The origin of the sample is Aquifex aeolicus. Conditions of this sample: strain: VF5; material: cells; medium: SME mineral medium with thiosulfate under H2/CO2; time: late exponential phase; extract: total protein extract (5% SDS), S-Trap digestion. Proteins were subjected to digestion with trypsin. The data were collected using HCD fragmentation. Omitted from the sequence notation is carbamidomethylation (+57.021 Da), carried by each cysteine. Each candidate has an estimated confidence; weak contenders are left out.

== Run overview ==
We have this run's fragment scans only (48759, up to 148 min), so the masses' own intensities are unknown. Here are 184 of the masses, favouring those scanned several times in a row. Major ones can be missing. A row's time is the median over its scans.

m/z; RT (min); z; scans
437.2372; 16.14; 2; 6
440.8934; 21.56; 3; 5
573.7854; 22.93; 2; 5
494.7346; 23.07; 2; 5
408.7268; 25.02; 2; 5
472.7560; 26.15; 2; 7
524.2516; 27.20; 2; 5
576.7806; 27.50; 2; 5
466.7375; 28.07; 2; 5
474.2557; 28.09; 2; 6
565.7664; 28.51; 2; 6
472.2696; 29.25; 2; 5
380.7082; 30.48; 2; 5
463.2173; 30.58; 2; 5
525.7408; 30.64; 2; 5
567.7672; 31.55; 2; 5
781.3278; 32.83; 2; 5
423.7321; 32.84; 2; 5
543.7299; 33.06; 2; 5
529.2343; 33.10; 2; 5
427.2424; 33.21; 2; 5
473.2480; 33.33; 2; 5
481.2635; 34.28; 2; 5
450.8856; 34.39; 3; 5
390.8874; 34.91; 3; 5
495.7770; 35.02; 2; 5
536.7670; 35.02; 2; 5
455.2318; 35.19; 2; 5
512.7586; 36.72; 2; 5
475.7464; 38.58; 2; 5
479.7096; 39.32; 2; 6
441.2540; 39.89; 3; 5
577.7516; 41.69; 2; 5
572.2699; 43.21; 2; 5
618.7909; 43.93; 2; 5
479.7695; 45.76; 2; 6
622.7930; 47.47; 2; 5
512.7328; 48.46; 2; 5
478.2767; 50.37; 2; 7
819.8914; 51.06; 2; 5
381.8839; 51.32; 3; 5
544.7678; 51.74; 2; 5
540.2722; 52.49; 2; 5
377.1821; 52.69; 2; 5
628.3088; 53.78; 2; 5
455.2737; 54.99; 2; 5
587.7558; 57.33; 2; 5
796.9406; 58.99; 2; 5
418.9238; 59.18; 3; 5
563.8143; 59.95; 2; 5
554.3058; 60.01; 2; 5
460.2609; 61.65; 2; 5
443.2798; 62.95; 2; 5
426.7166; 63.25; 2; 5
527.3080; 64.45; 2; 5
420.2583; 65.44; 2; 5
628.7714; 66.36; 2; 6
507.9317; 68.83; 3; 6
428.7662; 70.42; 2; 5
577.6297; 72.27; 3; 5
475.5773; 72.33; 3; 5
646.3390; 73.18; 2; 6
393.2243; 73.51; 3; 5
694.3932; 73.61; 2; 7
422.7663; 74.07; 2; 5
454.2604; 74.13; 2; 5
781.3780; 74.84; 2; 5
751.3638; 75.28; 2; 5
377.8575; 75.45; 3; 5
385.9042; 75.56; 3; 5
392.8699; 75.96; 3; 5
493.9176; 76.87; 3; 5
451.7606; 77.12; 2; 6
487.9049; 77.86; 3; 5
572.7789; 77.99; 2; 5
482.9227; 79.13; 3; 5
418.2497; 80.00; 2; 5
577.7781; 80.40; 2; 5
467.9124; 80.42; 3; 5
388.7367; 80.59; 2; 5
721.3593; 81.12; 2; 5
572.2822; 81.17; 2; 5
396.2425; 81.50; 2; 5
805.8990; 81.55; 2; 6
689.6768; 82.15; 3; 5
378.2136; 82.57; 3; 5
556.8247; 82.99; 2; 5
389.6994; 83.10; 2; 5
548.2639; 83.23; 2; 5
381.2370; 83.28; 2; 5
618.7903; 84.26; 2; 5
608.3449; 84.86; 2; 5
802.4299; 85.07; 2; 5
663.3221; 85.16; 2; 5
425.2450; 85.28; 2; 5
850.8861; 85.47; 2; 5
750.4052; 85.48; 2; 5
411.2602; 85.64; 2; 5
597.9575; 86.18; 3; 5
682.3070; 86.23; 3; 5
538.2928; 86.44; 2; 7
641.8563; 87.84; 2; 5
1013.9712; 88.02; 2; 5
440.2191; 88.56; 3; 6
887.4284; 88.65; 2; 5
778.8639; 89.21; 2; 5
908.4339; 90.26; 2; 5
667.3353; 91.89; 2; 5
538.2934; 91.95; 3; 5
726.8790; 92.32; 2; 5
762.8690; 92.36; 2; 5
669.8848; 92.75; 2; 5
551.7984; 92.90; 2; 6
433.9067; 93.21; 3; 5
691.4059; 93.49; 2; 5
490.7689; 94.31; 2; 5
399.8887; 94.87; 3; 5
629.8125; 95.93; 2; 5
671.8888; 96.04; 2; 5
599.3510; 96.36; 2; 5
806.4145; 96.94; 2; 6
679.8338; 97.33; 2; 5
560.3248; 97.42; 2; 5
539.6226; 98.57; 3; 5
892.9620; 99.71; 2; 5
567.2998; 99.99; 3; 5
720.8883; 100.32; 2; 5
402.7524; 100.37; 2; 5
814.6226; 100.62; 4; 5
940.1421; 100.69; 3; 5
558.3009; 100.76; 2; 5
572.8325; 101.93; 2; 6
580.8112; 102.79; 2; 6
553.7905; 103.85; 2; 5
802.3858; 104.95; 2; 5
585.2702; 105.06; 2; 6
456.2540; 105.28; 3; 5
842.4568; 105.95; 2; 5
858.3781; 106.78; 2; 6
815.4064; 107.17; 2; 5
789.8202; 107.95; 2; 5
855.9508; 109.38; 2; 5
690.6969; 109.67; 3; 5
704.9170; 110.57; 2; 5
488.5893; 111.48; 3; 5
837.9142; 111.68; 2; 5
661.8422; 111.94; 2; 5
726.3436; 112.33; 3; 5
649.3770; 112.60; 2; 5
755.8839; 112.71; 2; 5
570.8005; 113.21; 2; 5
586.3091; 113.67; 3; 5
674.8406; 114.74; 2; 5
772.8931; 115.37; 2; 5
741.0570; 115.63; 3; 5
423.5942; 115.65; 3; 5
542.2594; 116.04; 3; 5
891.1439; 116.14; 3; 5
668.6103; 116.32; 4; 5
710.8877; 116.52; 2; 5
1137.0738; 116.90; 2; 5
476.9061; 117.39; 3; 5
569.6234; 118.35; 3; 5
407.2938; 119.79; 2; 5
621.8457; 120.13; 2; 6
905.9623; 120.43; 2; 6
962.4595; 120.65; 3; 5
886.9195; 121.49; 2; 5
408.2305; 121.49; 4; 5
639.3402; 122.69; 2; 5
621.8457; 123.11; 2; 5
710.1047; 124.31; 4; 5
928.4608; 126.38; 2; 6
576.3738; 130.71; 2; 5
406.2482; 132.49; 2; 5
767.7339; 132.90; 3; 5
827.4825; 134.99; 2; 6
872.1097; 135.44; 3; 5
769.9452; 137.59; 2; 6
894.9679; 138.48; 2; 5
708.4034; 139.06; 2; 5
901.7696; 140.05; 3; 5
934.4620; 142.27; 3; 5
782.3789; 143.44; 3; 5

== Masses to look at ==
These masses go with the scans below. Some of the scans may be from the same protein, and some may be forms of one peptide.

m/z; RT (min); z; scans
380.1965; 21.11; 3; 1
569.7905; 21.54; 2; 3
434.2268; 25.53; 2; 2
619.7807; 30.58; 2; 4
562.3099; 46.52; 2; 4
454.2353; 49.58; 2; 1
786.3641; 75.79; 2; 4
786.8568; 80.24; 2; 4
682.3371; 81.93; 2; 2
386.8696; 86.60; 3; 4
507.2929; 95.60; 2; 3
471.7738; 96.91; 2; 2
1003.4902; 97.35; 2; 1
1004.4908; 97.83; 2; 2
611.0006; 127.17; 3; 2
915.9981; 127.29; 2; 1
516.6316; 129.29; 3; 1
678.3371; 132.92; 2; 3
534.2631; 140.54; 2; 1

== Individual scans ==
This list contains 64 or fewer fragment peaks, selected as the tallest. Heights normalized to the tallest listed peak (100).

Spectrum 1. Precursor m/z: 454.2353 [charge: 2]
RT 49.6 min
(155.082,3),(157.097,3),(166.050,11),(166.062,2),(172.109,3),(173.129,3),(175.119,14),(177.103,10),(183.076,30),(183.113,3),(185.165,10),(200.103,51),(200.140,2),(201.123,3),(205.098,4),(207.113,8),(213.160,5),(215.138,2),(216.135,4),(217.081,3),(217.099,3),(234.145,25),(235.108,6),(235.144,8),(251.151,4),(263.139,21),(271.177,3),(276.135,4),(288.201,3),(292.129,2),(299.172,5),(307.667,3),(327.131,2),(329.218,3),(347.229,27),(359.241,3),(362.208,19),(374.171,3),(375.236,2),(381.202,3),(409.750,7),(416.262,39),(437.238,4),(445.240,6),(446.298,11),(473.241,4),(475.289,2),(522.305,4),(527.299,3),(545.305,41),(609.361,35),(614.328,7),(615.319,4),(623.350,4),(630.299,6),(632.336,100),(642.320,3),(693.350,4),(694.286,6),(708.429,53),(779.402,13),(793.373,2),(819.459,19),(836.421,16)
Leading candidate: AGFSEGALR, 99%
Source protein: Propionate--CoA ligase (acs, O67872)
Explained peaks:
y1+: 175.119
y2-NH3+: 271.177
b3+: 276.135
y2+: 288.201
internal GFS: 292.129
y6-H2O++: 307.667
y3+: 359.241
y7-H2O++: 381.202
y4+: 416.262
y5-H2O+: 527.299
y5+: 545.305
y6-H2O+: 614.328
y6+: 632.336
y7+: 779.402
y8+: 836.421

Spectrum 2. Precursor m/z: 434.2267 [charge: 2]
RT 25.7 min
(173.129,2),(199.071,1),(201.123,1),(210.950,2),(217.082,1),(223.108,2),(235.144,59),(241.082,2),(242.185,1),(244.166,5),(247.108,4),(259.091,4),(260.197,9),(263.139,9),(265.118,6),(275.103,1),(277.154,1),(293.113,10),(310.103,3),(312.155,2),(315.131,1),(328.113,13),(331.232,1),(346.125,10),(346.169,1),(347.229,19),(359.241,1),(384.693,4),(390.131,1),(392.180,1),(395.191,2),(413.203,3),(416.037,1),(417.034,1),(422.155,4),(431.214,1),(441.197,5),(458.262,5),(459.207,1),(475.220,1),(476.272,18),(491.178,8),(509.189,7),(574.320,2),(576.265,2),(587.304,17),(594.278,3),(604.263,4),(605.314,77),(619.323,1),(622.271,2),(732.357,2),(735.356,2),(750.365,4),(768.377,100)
Leading candidate: VYEESIK, 99%
Source protein: Propionate--CoA ligase (acs, O67872)
Explained peaks:
internal SI-CO: 173.129
internal ES-H2O: 199.071
internal SI: 201.123
internal ES: 217.082
a2+: 235.144
internal EE-H2O: 241.082
y2-H2O+: 242.185
internal EE: 259.091
y2+: 260.197
b2+: 263.139
internal YE-CO: 265.118
internal YE-H2O: 275.103
internal YE: 293.113
internal EES-H2O: 328.113
internal EES: 346.125
y3+: 347.229
y6++: 384.693
b3+: 392.180
internal YEE: 422.155
y4-H2O+: 458.262
internal EESI: 459.207
y4+: 476.272
internal YEES: 509.189
y5-H2O+: 587.304
y5+: 605.314
y6-H2O+: 750.365
y6+: 768.377

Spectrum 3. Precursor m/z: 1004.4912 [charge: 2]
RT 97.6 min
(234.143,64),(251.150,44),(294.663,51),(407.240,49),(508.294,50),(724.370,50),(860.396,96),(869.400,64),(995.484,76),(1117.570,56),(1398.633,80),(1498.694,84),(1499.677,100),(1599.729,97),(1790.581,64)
Leading candidate: GVLHTTGGYMVQTYYTSK isolated at M+2, 60%
Source protein: Propionate--CoA ligase (acs, O67872), if the peptide is right
Explained peaks:
y2+: 234.143
internal LH: 251.150
b4+: 407.240
b5+: 508.294
y15-NH3++: 860.396
y13+: 1498.694
y14+: 1599.729

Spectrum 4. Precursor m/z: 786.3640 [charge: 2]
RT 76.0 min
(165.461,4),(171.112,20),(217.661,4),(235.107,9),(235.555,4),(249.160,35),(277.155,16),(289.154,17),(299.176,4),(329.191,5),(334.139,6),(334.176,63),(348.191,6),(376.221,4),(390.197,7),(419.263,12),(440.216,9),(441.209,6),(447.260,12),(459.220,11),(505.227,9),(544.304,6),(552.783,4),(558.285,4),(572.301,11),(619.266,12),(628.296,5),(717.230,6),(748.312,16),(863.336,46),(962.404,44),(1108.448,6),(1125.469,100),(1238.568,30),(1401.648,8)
Leading candidate: VAYIYVDENDNEK, 99%
Source protein: Propionate--CoA ligase (acs, O67872)
Explained peaks:
b2+: 171.112
internal AY: 235.107
internal YI-CO: 249.160
internal YI: 277.155
b3+: 334.176
internal AYI: 348.191
internal IYV: 376.221
y3+: 390.197
a4+: 419.263
internal YIY: 440.216
b4+: 447.260
y4+: 505.227
y5+: 619.266
y6+: 748.312
y7+: 863.336
y8+: 962.404
y9-NH3+: 1108.448
y9+: 1125.469

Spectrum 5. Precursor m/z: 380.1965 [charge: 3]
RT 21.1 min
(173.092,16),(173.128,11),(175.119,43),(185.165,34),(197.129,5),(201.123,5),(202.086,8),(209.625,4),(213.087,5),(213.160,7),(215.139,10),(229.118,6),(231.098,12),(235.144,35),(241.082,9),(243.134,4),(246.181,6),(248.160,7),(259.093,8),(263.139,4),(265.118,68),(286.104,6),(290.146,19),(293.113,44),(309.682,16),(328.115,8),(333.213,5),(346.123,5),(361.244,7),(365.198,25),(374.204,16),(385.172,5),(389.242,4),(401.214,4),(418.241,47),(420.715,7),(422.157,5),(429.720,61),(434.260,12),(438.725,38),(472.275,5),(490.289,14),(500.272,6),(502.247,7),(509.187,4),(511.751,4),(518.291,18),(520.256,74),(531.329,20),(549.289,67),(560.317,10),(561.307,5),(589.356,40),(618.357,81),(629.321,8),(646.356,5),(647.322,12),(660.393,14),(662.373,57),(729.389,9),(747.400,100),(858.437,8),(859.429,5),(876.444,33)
Compared with scan 2, this peptide measures about 271.13 Da heavier. Recurring here: that scan's b2+. Moved by the same mass, divided by the ion's charge: that scan's y2+ to 531.329 (y4+ here), y3+ to 618.357 (y5+ here), y4+ to 747.400 (y6+ here), y5+ to 876.444 (y7+ here), y6++ to 520.256 (y8++ here).
Leading candidate: VYEESIKDR, 99%
Source protein: Propionate--CoA ligase (acs, O67872)
Explained peaks:
internal SI-CO: 173.128
y1+: 175.119
internal SI: 201.123
y3++: 209.625
internal EE-CO: 231.098
a2+: 235.144
internal EE-H2O: 241.082
internal EE: 259.093
b2+: 263.139
internal YE-CO: 265.118
y2+: 290.146
internal YE: 293.113
y5++: 309.682
internal EES-H2O: 328.115
internal EES: 346.123
y6-H2O++: 365.198
y6++: 374.204
y3-NH3+: 401.214
y3+: 418.241
internal YEE: 422.157
y7-H2O++: 429.720
y7++: 438.725
internal YEES: 509.187
y8++: 520.256
y4+: 531.329
y5+: 618.357
y6-H2O+: 729.389
y6+: 747.400
y7-H2O+: 858.437
y7+: 876.444

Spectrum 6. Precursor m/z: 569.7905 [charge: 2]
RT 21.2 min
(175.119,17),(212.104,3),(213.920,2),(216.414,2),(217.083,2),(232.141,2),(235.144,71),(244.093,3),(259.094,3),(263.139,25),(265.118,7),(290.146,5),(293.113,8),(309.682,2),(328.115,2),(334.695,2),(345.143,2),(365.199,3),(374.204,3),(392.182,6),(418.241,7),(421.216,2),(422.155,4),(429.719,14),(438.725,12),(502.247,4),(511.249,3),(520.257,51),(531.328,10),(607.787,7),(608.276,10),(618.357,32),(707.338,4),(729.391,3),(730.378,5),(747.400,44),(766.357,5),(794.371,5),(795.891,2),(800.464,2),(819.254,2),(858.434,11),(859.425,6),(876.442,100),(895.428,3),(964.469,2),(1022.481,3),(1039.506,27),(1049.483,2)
The same neutral mass as scan 5, in a different charge state and at about the same time. Recurring here: scan 5's y4+, y5+, y5++, y6+, y6++, y7+, y7++ and y8++.
Leading candidate: VYEESIKDR, 99%
Source protein: Propionate--CoA ligase (acs, O67872)
Explained peaks:
y1+: 175.119
internal ES: 217.083
a2+: 235.144
internal EE: 259.094
b2+: 263.139
internal YE-CO: 265.118
y2+: 290.146
internal YE: 293.113
y5++: 309.682
y6-H2O++: 365.199
y6++: 374.204
b3+: 392.182
y3+: 418.241
internal YEE: 422.155
y7-H2O++: 429.719
y7++: 438.725
y8-H2O++: 511.249
y8++: 520.257
y4+: 531.328
y5+: 618.357
y6-H2O+: 729.391
y6-NH3+: 730.378
y6+: 747.400
y7-H2O+: 858.434
y7+: 876.442
b8+: 964.469
y8-NH3+: 1022.481
y8+: 1039.506

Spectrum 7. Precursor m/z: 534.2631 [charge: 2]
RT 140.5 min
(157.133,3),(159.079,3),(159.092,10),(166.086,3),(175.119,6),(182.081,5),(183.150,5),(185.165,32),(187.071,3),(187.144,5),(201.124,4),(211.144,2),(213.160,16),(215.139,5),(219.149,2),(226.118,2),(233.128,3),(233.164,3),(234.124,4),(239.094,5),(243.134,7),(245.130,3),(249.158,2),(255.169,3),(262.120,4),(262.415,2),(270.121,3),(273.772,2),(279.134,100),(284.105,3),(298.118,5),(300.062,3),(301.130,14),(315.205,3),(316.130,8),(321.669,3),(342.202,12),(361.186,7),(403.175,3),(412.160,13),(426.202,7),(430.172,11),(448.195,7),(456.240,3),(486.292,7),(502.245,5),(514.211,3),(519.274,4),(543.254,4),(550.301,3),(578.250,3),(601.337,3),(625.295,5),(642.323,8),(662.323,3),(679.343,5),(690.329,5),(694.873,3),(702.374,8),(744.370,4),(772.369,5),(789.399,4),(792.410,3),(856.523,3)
Leading candidate: VLEWNFPY, 95%
Source protein: Propionate--CoA ligase (acs, O67872)
Explained peaks:
imm W: 159.092
y1+: 182.081
a2+: 185.165
b2+: 213.160
internal LE-CO: 215.139
internal NF-CO: 234.124
internal LE: 243.134
internal FP: 245.130
internal NF: 262.120
y2+: 279.134
internal EW-H2O: 298.118
internal WN: 301.130
internal EW: 316.130
b3+: 342.202
internal EWN-H2O: 412.160
y3+: 426.202
internal EWN: 430.172
internal WNF: 448.195
internal LEWN: 543.254
b5-NH3+: 625.295
b5+: 642.323
b6-NH3+: 772.369
b6+: 789.399

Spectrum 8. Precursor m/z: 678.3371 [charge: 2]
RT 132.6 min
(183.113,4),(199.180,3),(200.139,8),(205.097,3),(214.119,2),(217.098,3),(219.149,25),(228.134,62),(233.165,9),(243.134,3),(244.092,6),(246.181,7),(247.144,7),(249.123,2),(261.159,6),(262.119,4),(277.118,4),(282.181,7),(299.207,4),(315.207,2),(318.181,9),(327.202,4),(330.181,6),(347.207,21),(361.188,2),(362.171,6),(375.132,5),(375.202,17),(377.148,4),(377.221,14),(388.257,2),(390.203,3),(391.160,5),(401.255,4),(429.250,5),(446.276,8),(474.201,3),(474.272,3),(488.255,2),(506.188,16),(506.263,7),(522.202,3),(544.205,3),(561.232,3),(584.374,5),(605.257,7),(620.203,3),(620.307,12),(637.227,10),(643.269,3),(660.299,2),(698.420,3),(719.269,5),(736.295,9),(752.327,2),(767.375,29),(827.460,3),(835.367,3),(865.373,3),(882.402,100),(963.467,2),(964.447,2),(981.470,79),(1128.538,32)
Leading candidate: GGLFVDFNEMVK, 99%
Source protein: Propionate--CoA ligase (acs, O67872)
Explained peaks:
a3+: 200.139
internal FV-CO: 219.149
b3+: 228.134
internal LF-CO: 233.165
internal NE: 244.092
y2+: 246.181
internal FV: 247.144
internal LF: 261.159
internal FN: 262.119
internal GLF: 318.181
a4+: 347.207
internal FVD: 362.171
internal NEM: 375.132
b4+: 375.202
internal DFN: 377.148
y3+: 377.221
internal FNE: 391.160
a5+: 446.276
internal NEMV: 474.201
b5+: 474.272
y4-H2O+: 488.255
internal DFNE: 506.188
y4+: 506.263
internal FNEM: 522.202
y5+: 620.307
y6+: 767.375
y7-NH3+: 865.373
y7+: 882.402
y8-H2O+: 963.467
y8-NH3+: 964.447
y8+: 981.470
y9+: 1128.538

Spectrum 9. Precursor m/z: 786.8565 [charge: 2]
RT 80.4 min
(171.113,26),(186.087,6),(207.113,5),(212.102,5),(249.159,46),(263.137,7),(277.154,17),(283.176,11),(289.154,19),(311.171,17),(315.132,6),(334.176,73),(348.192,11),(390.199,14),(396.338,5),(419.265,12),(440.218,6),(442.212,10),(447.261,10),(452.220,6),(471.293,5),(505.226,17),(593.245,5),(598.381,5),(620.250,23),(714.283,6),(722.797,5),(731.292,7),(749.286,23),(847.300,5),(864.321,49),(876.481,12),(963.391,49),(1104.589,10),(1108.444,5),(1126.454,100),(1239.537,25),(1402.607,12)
Compared with scan 4, this peptide measures about 0.98 Da heavier. Recurring here: scan 4's b2+, b3+, b4+, y3+ and y4+. Moved by the same mass: scan 4's y5+ to 620.250, y7+ to 864.321, y8+ to 963.391, y9+ to 1126.454.
Leading candidate: VAYIYVDEN[Deamidated]DNEK, 99%
Source protein: Propionate--CoA ligase (acs, O67872)
Explained peaks:
b2+: 171.113
internal YI-CO: 249.159
internal YV: 263.137
internal YI: 277.154
b3+: 334.176
internal AYI: 348.192
y3+: 390.199
a4+: 419.265
internal YIY: 440.218
b4+: 447.261
y4+: 505.226
y5+: 620.250
y7-NH3+: 847.300
y7+: 864.321
y8+: 963.391
y9-H2O+: 1108.444
y9+: 1126.454
y10+: 1239.537
y11+: 1402.607

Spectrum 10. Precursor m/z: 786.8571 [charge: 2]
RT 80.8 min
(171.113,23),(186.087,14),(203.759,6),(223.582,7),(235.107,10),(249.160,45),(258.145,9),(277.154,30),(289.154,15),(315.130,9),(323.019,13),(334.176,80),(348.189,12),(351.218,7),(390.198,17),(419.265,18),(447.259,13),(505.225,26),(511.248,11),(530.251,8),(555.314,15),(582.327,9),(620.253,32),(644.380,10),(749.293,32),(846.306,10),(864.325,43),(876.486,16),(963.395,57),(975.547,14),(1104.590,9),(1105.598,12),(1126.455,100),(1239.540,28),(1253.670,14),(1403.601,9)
Same precursor as scan 9 and at about the same time. Recurring here: that scan's b4+, y3+, y4+, y5+, y7+, y8+, y9+ and y10+.
Leading candidate: VAYIYVDEN[Deamidated]DNEK, 99%
Source protein: Propionate--CoA ligase (acs, O67872)
Explained peaks:
b2+: 171.113
internal AY: 235.107
internal YI-CO: 249.160
y2-H2O+: 258.145
internal YI: 277.154
b3+: 334.176
internal AYI: 348.189
y3+: 390.198
a4+: 419.265
b4+: 447.259
y4+: 505.225
y5+: 620.253
y6+: 749.293
y7-H2O+: 846.306
y7+: 864.325
y8+: 963.395
y9+: 1126.455
y10+: 1239.540

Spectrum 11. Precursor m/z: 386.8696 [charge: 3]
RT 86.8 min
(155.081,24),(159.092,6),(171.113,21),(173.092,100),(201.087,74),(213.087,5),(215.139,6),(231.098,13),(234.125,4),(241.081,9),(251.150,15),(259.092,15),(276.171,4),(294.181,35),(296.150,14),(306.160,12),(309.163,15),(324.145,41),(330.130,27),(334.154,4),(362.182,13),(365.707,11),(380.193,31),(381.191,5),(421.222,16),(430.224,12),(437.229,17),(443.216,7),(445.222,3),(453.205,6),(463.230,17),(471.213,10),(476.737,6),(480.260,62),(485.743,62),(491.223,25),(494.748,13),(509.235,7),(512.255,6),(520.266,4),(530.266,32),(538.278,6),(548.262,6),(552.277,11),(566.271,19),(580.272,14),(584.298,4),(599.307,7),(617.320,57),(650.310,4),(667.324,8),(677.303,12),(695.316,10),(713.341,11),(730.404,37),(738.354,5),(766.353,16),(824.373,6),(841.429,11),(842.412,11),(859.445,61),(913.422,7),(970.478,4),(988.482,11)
Leading candidate: VAEELHWFK, 99%
Source protein: Propionate--CoA ligase (acs, O67872)
Explained peaks:
imm W: 159.092
b2+: 171.113
internal AE-CO: 173.092
internal AE: 201.087
internal EE-CO: 231.098
internal EE-H2O: 241.081
internal LH: 251.150
internal EE: 259.092
y2-H2O+: 276.171
y2+: 294.181
internal HW-CO: 296.150
internal WF-CO: 306.160
y4++: 309.163
internal HW: 324.145
internal AEE: 330.130
internal WF: 334.154
internal ELH-H2O: 362.182
y5++: 365.707
internal ELH: 380.193
precursor-NH3+++: 381.191
y6-H2O++: 421.222
y6++: 430.224
internal LHW: 437.229
internal AEEL: 443.216
y3-NH3+: 463.230
internal HWF: 471.213
y3+: 480.260
y7-H2O++: 485.743
y7++: 494.748
internal EELH: 509.235
y8++: 530.266
internal ELHW: 566.271
internal LHWF: 584.298
y4-H2O+: 599.307
y4+: 617.320
y5+: 730.404
y6-H2O+: 841.429
y6-NH3+: 842.412
y6+: 859.445
y7-H2O+: 970.478
y7+: 988.482

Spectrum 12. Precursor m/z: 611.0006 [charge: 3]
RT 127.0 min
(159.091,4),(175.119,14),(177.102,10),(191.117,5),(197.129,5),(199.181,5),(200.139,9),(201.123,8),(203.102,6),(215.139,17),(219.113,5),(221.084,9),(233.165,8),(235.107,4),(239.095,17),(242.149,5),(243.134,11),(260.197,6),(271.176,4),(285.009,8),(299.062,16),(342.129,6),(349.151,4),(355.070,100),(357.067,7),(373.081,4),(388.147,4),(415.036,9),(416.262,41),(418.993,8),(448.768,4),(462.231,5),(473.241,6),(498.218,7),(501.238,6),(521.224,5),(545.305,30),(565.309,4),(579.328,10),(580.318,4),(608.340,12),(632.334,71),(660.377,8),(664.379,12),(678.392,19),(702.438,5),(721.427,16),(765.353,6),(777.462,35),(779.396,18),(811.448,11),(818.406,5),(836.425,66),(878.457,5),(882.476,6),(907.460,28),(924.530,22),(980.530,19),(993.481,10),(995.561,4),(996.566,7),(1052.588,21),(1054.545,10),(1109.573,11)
Compared with scan 1, the neutral mass is about 923.52 Da heavier. Recurring here: that scan's y1+, y4+, y5+, y6+, y7+ and y8+.
Leading candidate: IGAIHSVVFAGFSEGALR, 99%
Source protein: Propionate--CoA ligase (acs, O67872)
Explained peaks:
y1+: 175.119
internal FA-CO: 191.117
internal FA: 219.113
internal FS: 235.107
b3+: 242.149
y2-NH3+: 271.176
y4+: 416.262
y5+: 545.305
b6+: 579.328
y6+: 632.334
b7-H2O+: 660.377
b7+: 678.392
b8+: 777.462
y7+: 779.396
y8-H2O+: 818.406
y8+: 836.425
y9+: 907.460
b9+: 924.530
b10+: 995.561
b11+: 1052.588

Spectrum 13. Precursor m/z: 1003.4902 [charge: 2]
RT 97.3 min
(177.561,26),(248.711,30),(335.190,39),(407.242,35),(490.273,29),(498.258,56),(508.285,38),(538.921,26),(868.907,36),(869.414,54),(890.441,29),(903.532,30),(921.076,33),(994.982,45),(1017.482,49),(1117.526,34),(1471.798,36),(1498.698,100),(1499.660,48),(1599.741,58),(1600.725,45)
Leading candidate: GVLHTTGGYMVQTYYTSK, 90%
Source protein: Propionate--CoA ligase (acs, O67872)
Explained peaks:
y3+: 335.190
b4+: 407.242
b5-H2O+: 490.273
y4+: 498.258
b5+: 508.285
y15++: 868.907
y15++ M+1: 869.414
y7+: 890.441
precursor-NH3++: 994.982
b10+: 1017.482
y13+: 1498.698
y14+: 1599.741

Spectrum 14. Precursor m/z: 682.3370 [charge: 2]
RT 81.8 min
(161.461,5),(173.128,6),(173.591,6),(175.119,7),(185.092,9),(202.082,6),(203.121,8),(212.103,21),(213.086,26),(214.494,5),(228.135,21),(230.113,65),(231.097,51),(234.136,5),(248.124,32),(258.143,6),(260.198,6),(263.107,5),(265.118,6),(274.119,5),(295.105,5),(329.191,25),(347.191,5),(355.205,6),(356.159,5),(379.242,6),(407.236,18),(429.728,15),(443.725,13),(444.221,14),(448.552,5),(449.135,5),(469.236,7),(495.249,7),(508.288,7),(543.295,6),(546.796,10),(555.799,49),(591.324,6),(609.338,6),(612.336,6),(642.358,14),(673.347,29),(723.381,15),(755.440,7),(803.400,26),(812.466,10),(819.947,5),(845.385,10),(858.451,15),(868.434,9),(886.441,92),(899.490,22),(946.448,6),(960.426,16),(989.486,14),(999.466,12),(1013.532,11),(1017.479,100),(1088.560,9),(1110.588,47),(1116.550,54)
Relative to scan 13, the neutral mass is about 642.31 Da lighter. Recurring here: scan 13's b4+, b5+ and b10+.
Leading candidate: GVLHTTGGYMVQT, 99%
Source protein: Propionate--CoA ligase (acs, O67872)
Explained peaks:
internal VQ: 228.135
y2-H2O+: 230.113
y2-NH3+: 231.097
y2+: 248.124
y3+: 347.191
b4+: 407.236
b9++: 443.725
b5+: 508.288
b6-H2O+: 591.324
b6+: 609.338
b8+: 723.381
a9+: 858.451
b9-H2O+: 868.434
b9+: 886.441
a10+: 989.486
b10-H2O+: 999.466
b10+: 1017.479
a11+: 1088.560
b11+: 1116.550

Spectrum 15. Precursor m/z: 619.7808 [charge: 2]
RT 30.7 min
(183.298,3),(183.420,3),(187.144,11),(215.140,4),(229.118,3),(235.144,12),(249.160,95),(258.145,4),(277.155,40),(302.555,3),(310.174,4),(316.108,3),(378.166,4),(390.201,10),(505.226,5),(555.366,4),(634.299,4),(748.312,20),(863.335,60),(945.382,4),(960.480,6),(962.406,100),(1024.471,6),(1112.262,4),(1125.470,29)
Compared with scan 4, the neutral mass is about 333.17 Da lighter. Shared peaks include scan 4's y3+, y4+, y6+, y7+, y8+ and y9+.
Leading candidate: IYVDENDNEK, 99%
Source protein: Propionate--CoA ligase (acs, O67872)
Explained peaks:
a2+: 249.160
y2-H2O+: 258.145
b2+: 277.155
internal YVD: 378.166
y3+: 390.201
y4+: 505.226
y6+: 748.312
y7+: 863.335
y8+: 962.406
y9+: 1125.470

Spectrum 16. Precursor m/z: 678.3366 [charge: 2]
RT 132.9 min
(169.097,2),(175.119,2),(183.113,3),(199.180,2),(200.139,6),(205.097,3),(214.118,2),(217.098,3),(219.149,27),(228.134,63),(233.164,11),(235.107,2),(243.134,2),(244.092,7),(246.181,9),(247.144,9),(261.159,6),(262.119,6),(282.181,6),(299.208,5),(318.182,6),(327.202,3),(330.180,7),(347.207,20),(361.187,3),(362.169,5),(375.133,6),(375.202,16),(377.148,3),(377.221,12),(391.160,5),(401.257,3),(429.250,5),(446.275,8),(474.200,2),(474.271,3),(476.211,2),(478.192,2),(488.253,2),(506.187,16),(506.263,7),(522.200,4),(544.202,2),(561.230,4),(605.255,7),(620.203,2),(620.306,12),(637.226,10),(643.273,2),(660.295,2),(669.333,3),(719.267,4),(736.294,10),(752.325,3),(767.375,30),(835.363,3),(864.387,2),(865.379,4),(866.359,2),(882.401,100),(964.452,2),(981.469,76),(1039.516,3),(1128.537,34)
Same precursor as scan 8 and at about the same time. The peaks in common include that scan's y2+, y3+, y4+, y5+, y6+, y7+, y8+ and y9+.
Leading candidate: GGLFVDFNEMVK, 99%
Source protein: Propionate--CoA ligase (acs, O67872)
Explained peaks:
a3+: 200.139
internal FV-CO: 219.149
b3+: 228.134
internal LF-CO: 233.164
internal NE: 244.092
y2+: 246.181
internal FV: 247.144
internal LF: 261.159
internal FN: 262.119
internal GLF: 318.182
a4+: 347.207
internal FVD: 362.169
internal NEM: 375.133
b4+: 375.202
y3+: 377.221
internal FNE: 391.160
a5+: 446.275
internal NEMV: 474.200
b5+: 474.271
internal VDFN: 476.211
y4-H2O+: 488.253
internal DFNE: 506.187
y4+: 506.263
internal FNEM: 522.200
y5+: 620.306
precursor-H2O++: 669.333
y6+: 767.375
y7-H2O+: 864.387
y7-NH3+: 865.379
y7+: 882.401
y8+: 981.469
y9+: 1128.537

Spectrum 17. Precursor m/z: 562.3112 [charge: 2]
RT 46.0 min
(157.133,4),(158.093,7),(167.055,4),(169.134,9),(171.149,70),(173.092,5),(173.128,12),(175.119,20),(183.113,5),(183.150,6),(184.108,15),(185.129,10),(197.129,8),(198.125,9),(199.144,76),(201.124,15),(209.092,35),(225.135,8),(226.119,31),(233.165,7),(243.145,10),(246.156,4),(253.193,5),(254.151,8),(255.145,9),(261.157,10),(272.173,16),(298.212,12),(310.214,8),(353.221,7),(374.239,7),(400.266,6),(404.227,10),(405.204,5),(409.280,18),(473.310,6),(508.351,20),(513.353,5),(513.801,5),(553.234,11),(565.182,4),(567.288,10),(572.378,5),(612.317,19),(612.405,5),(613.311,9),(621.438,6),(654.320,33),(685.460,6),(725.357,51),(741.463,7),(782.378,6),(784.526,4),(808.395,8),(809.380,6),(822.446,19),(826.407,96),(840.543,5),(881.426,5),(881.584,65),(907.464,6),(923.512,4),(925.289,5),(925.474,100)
Leading candidate: VVVTASYTQR, 99%
Source protein: Propionate--CoA ligase (acs, O67872)
Explained peaks:
y1-NH3+: 158.093
a2+: 171.149
internal TA: 173.092
internal VT-CO: 173.128
y1+: 175.119
internal VT-H2O: 183.113
b2+: 199.144
internal VT: 201.124
b3+: 298.212
y3+: 404.227
y4+: 567.288
y5+: 654.320
y6+: 725.357
y7-H2O+: 808.395
y7-NH3+: 809.380
y7+: 826.407
y8-H2O+: 907.464
y8+: 925.474

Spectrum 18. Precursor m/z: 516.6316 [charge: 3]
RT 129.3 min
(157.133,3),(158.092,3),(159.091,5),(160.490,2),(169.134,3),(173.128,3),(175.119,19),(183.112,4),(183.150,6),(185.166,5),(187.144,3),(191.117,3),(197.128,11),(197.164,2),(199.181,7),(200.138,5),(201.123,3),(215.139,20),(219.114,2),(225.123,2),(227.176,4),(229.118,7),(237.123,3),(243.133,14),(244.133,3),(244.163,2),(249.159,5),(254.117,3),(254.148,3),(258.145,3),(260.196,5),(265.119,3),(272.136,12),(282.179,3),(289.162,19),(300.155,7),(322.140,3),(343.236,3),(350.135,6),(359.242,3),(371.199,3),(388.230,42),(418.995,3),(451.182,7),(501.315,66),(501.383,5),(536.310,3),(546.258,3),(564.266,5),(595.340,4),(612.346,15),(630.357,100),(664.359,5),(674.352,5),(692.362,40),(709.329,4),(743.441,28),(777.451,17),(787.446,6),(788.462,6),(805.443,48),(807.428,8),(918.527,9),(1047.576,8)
Leading candidate: KITYGELLELVNR, 99%
Source protein: Propionate--CoA ligase (acs, O67872)
Explained peaks:
y1-NH3+: 158.092
y1+: 175.119
internal IT-CO: 187.144
internal IT-H2O: 197.128
internal LL-CO: 199.181
internal IT: 215.139
internal EL-H2O: 225.123
internal LL: 227.176
internal TY-CO: 237.123
internal EL: 243.133
internal TY: 265.119
y2-NH3+: 272.136
y2+: 289.162
internal GEL: 300.155
internal TYG: 322.140
b3+: 343.236
internal YGE: 350.135
y3+: 388.230
internal TYGE: 451.182
y4+: 501.315
y5-H2O+: 612.346
y5+: 630.357
b6-H2O+: 674.352
b6+: 692.362
y6+: 743.441
a7+: 777.451
b7+: 805.443
b8+: 918.527
b9+: 1047.576

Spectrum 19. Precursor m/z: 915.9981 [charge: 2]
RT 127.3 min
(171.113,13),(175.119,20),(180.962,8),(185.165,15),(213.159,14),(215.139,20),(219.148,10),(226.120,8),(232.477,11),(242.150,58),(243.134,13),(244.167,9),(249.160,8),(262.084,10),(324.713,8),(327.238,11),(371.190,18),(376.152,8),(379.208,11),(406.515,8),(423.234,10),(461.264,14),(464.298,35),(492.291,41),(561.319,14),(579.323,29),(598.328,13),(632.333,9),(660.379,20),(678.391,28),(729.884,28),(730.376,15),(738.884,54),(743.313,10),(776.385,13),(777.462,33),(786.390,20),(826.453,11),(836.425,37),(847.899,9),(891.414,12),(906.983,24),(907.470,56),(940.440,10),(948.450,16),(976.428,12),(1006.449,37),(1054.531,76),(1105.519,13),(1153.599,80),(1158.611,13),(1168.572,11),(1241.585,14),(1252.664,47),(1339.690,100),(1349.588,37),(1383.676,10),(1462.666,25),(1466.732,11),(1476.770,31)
The same neutral mass as scan 12, at another charge and at about the same time. Shared peaks include scan 12's b3+, b6+, b7+, b8+, y1+, y6+, y8+ and y9+.
Leading candidate: IGAIHSVVFAGFSEGALR, 99%
Source protein: Propionate--CoA ligase (acs, O67872)
Explained peaks:
b2+: 171.113
y1+: 175.119
b3+: 242.150
internal EGAL: 371.190
internal GAIH: 379.208
internal HSVV: 423.234
a5+: 464.298
b5+: 492.291
b6-H2O+: 561.319
b6+: 579.323
y6+: 632.333
b7-H2O+: 660.379
b7+: 678.391
y14-H2O++: 729.884
y14-NH3++: 730.376
y14++: 738.884
b8+: 777.462
y8+: 836.425
precursor-H2O++: 906.983
y9+: 907.470
y10+: 1054.531
y11+: 1153.599
y12+: 1252.664
y13+: 1339.690
y14+: 1476.770

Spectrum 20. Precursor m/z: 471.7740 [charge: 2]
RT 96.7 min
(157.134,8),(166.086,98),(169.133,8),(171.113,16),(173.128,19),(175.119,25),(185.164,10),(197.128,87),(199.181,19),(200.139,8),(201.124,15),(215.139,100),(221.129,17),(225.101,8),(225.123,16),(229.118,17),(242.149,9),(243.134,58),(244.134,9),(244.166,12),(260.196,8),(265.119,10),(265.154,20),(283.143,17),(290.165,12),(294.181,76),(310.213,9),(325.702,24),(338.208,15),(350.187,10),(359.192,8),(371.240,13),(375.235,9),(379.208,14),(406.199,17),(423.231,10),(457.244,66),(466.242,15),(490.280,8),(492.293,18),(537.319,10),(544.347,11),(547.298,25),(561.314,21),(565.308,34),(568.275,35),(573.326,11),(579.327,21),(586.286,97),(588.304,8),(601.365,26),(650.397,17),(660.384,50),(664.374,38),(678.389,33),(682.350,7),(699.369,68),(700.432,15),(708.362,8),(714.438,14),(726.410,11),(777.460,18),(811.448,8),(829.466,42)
Compared with scan 12, this peptide measures about 888.45 Da lighter. The peaks in common include that scan's b3+, b6+, b7+ and b8+.
Leading candidate: IGAIHSVVF, 99%
Source protein: Propionate--CoA ligase (acs, O67872)
Explained peaks:
y1+: 166.086
b2+: 171.113
b3+: 242.149
y2+: 265.154
b6++: 290.165
internal GAIH: 379.208
internal HSVV: 423.231
b5+: 492.293
b6-H2O+: 561.314
b6+: 579.327
y5+: 588.304
a7+: 650.397
b7-H2O+: 660.384
b7+: 678.389
b8+: 777.460
y8-H2O+: 811.448
y8+: 829.466

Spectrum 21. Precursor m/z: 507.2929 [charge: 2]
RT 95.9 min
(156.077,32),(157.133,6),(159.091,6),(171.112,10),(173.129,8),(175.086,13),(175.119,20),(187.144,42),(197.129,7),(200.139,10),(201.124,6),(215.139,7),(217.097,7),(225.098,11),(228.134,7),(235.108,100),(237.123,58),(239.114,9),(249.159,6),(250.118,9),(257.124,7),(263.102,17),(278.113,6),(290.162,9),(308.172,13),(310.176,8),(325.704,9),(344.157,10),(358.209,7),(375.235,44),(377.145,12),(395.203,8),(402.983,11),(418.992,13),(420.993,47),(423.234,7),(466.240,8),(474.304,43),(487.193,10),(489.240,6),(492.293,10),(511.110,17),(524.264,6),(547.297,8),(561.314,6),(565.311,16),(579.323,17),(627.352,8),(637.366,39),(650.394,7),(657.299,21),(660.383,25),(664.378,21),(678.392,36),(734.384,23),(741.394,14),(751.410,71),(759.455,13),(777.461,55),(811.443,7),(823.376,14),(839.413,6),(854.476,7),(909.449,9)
Against scan 20, the neutral mass is about 71.04 Da heavier. Recurring here: scan 20's b2+, b5+, b6+, b6++, b7+ and b8+. Shifted by that mass: that scan's y1+ to 237.123 (y2+ here).
Leading candidate: IGAIHSVVFA, 98%
Source protein: Propionate--CoA ligase (acs, O67872)
Explained peaks:
b2+: 171.112
y2+: 237.123
b6++: 290.162
internal HSVV: 423.234
b5+: 492.293
b6-H2O+: 561.314
b6+: 579.323
a7+: 650.394
b7-H2O+: 660.383
b7+: 678.392
b8-H2O+: 759.455
b8+: 777.461

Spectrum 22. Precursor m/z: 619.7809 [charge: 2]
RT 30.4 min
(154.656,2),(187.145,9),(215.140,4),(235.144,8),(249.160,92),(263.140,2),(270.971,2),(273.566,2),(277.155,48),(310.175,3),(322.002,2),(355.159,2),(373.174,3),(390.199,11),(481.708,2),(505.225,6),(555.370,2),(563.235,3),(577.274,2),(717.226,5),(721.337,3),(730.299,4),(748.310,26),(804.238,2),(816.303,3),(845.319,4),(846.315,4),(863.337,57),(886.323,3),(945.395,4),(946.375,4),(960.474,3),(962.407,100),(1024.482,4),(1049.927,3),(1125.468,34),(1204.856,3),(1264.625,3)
The same precursor as scan 15 and at about the same time. The peaks in common include that scan's b2+, y3+, y4+, y6+, y7+, y8+ and y9+.
Leading candidate: IYVDENDNEK, 99%
Source protein: Propionate--CoA ligase (acs, O67872)
Explained peaks:
internal YV-CO: 235.144
a2+: 249.160
internal YV: 263.140
b2+: 277.155
y3-NH3+: 373.174
y3+: 390.199
y8++: 481.708
y4+: 505.225
y9++: 563.235
y6-H2O+: 730.299
y6+: 748.310
y7-H2O+: 845.319
y7-NH3+: 846.315
y7+: 863.337
b8-H2O+: 945.395
b8-NH3+: 946.375
y8+: 962.407
y9+: 1125.468

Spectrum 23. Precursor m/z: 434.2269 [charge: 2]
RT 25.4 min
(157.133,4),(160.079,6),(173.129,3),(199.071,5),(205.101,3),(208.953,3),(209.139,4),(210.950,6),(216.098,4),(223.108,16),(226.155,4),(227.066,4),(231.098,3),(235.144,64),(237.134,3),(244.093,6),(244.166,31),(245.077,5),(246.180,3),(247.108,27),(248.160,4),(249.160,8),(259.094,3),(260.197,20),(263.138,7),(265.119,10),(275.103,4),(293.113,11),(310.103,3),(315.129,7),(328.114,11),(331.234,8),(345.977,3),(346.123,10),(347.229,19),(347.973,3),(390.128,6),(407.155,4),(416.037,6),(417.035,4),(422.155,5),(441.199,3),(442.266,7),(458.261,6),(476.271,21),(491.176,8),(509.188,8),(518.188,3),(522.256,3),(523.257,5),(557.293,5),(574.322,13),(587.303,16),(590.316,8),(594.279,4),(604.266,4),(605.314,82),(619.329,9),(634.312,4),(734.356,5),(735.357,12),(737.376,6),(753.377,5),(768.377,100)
The same precursor as scan 2 and at about the same time. Shared peaks include that scan's b2+, y2+, y3+, y4+, y5+ and y6+.
Leading candidate: VYEESIK, 99%
Source protein: Propionate--CoA ligase (acs, O67872)
Explained peaks:
internal EE-CO: 231.098
a2+: 235.144
internal EE: 259.094
y2+: 260.197
b2+: 263.138
internal YE-CO: 265.119
internal YE-H2O: 275.103
internal YE: 293.113
internal EES-H2O: 328.114
internal EES: 346.123
y3+: 347.229
internal YEE: 422.155
y4-H2O+: 458.261
y4+: 476.271
internal YEES: 509.188
y5-H2O+: 587.303
y5+: 605.314
y6+: 768.377

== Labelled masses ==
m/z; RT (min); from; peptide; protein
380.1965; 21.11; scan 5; VYEESIKDR; acs
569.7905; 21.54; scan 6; VYEESIKDR; acs
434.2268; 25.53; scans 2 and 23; VYEESIK; acs
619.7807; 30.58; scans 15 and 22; IYVDENDNEK; acs
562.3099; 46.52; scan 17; VVVTASYTQR; acs
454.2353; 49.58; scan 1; AGFSEGALR; acs
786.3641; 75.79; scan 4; VAYIYVDENDNEK; acs
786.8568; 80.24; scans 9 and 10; VAYIYVDEN[Deamidated]DNEK; acs
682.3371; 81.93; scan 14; GVLHTTGGYMVQT; acs
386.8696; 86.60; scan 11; VAEELHWFK; acs
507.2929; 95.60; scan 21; IGAIHSVVFA; acs
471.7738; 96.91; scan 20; IGAIHSVVF; acs
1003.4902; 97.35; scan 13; GVLHTTGGYMVQTYYTSK; acs
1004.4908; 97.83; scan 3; GVLHTTGGYMVQTYYTSK isolated at M+2 (uncertain); acs, if the peptide is right
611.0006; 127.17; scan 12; IGAIHSVVFAGFSEGALR; acs
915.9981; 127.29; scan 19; IGAIHSVVFAGFSEGALR; acs
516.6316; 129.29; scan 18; KITYGELLELVNR; acs
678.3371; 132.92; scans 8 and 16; GGLFVDFNEMVK; acs
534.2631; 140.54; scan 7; VLEWNFPY; acs

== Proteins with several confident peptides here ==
- Scans 1, 2, 4, 5, 6, 7, 8, 9, 10, 11, 12, 13, 14, 15, 16, 17, 18, 19, 20, 21, 22 and 23: 15 peptides of Propionate--CoA ligase (acs, O67872). These scans cover residues 34-42, 49-57, 62-69, 97-122, 158-175, 185-194, 232-243 and 274-291 of its 510 residues. Scan 3 may belong here too.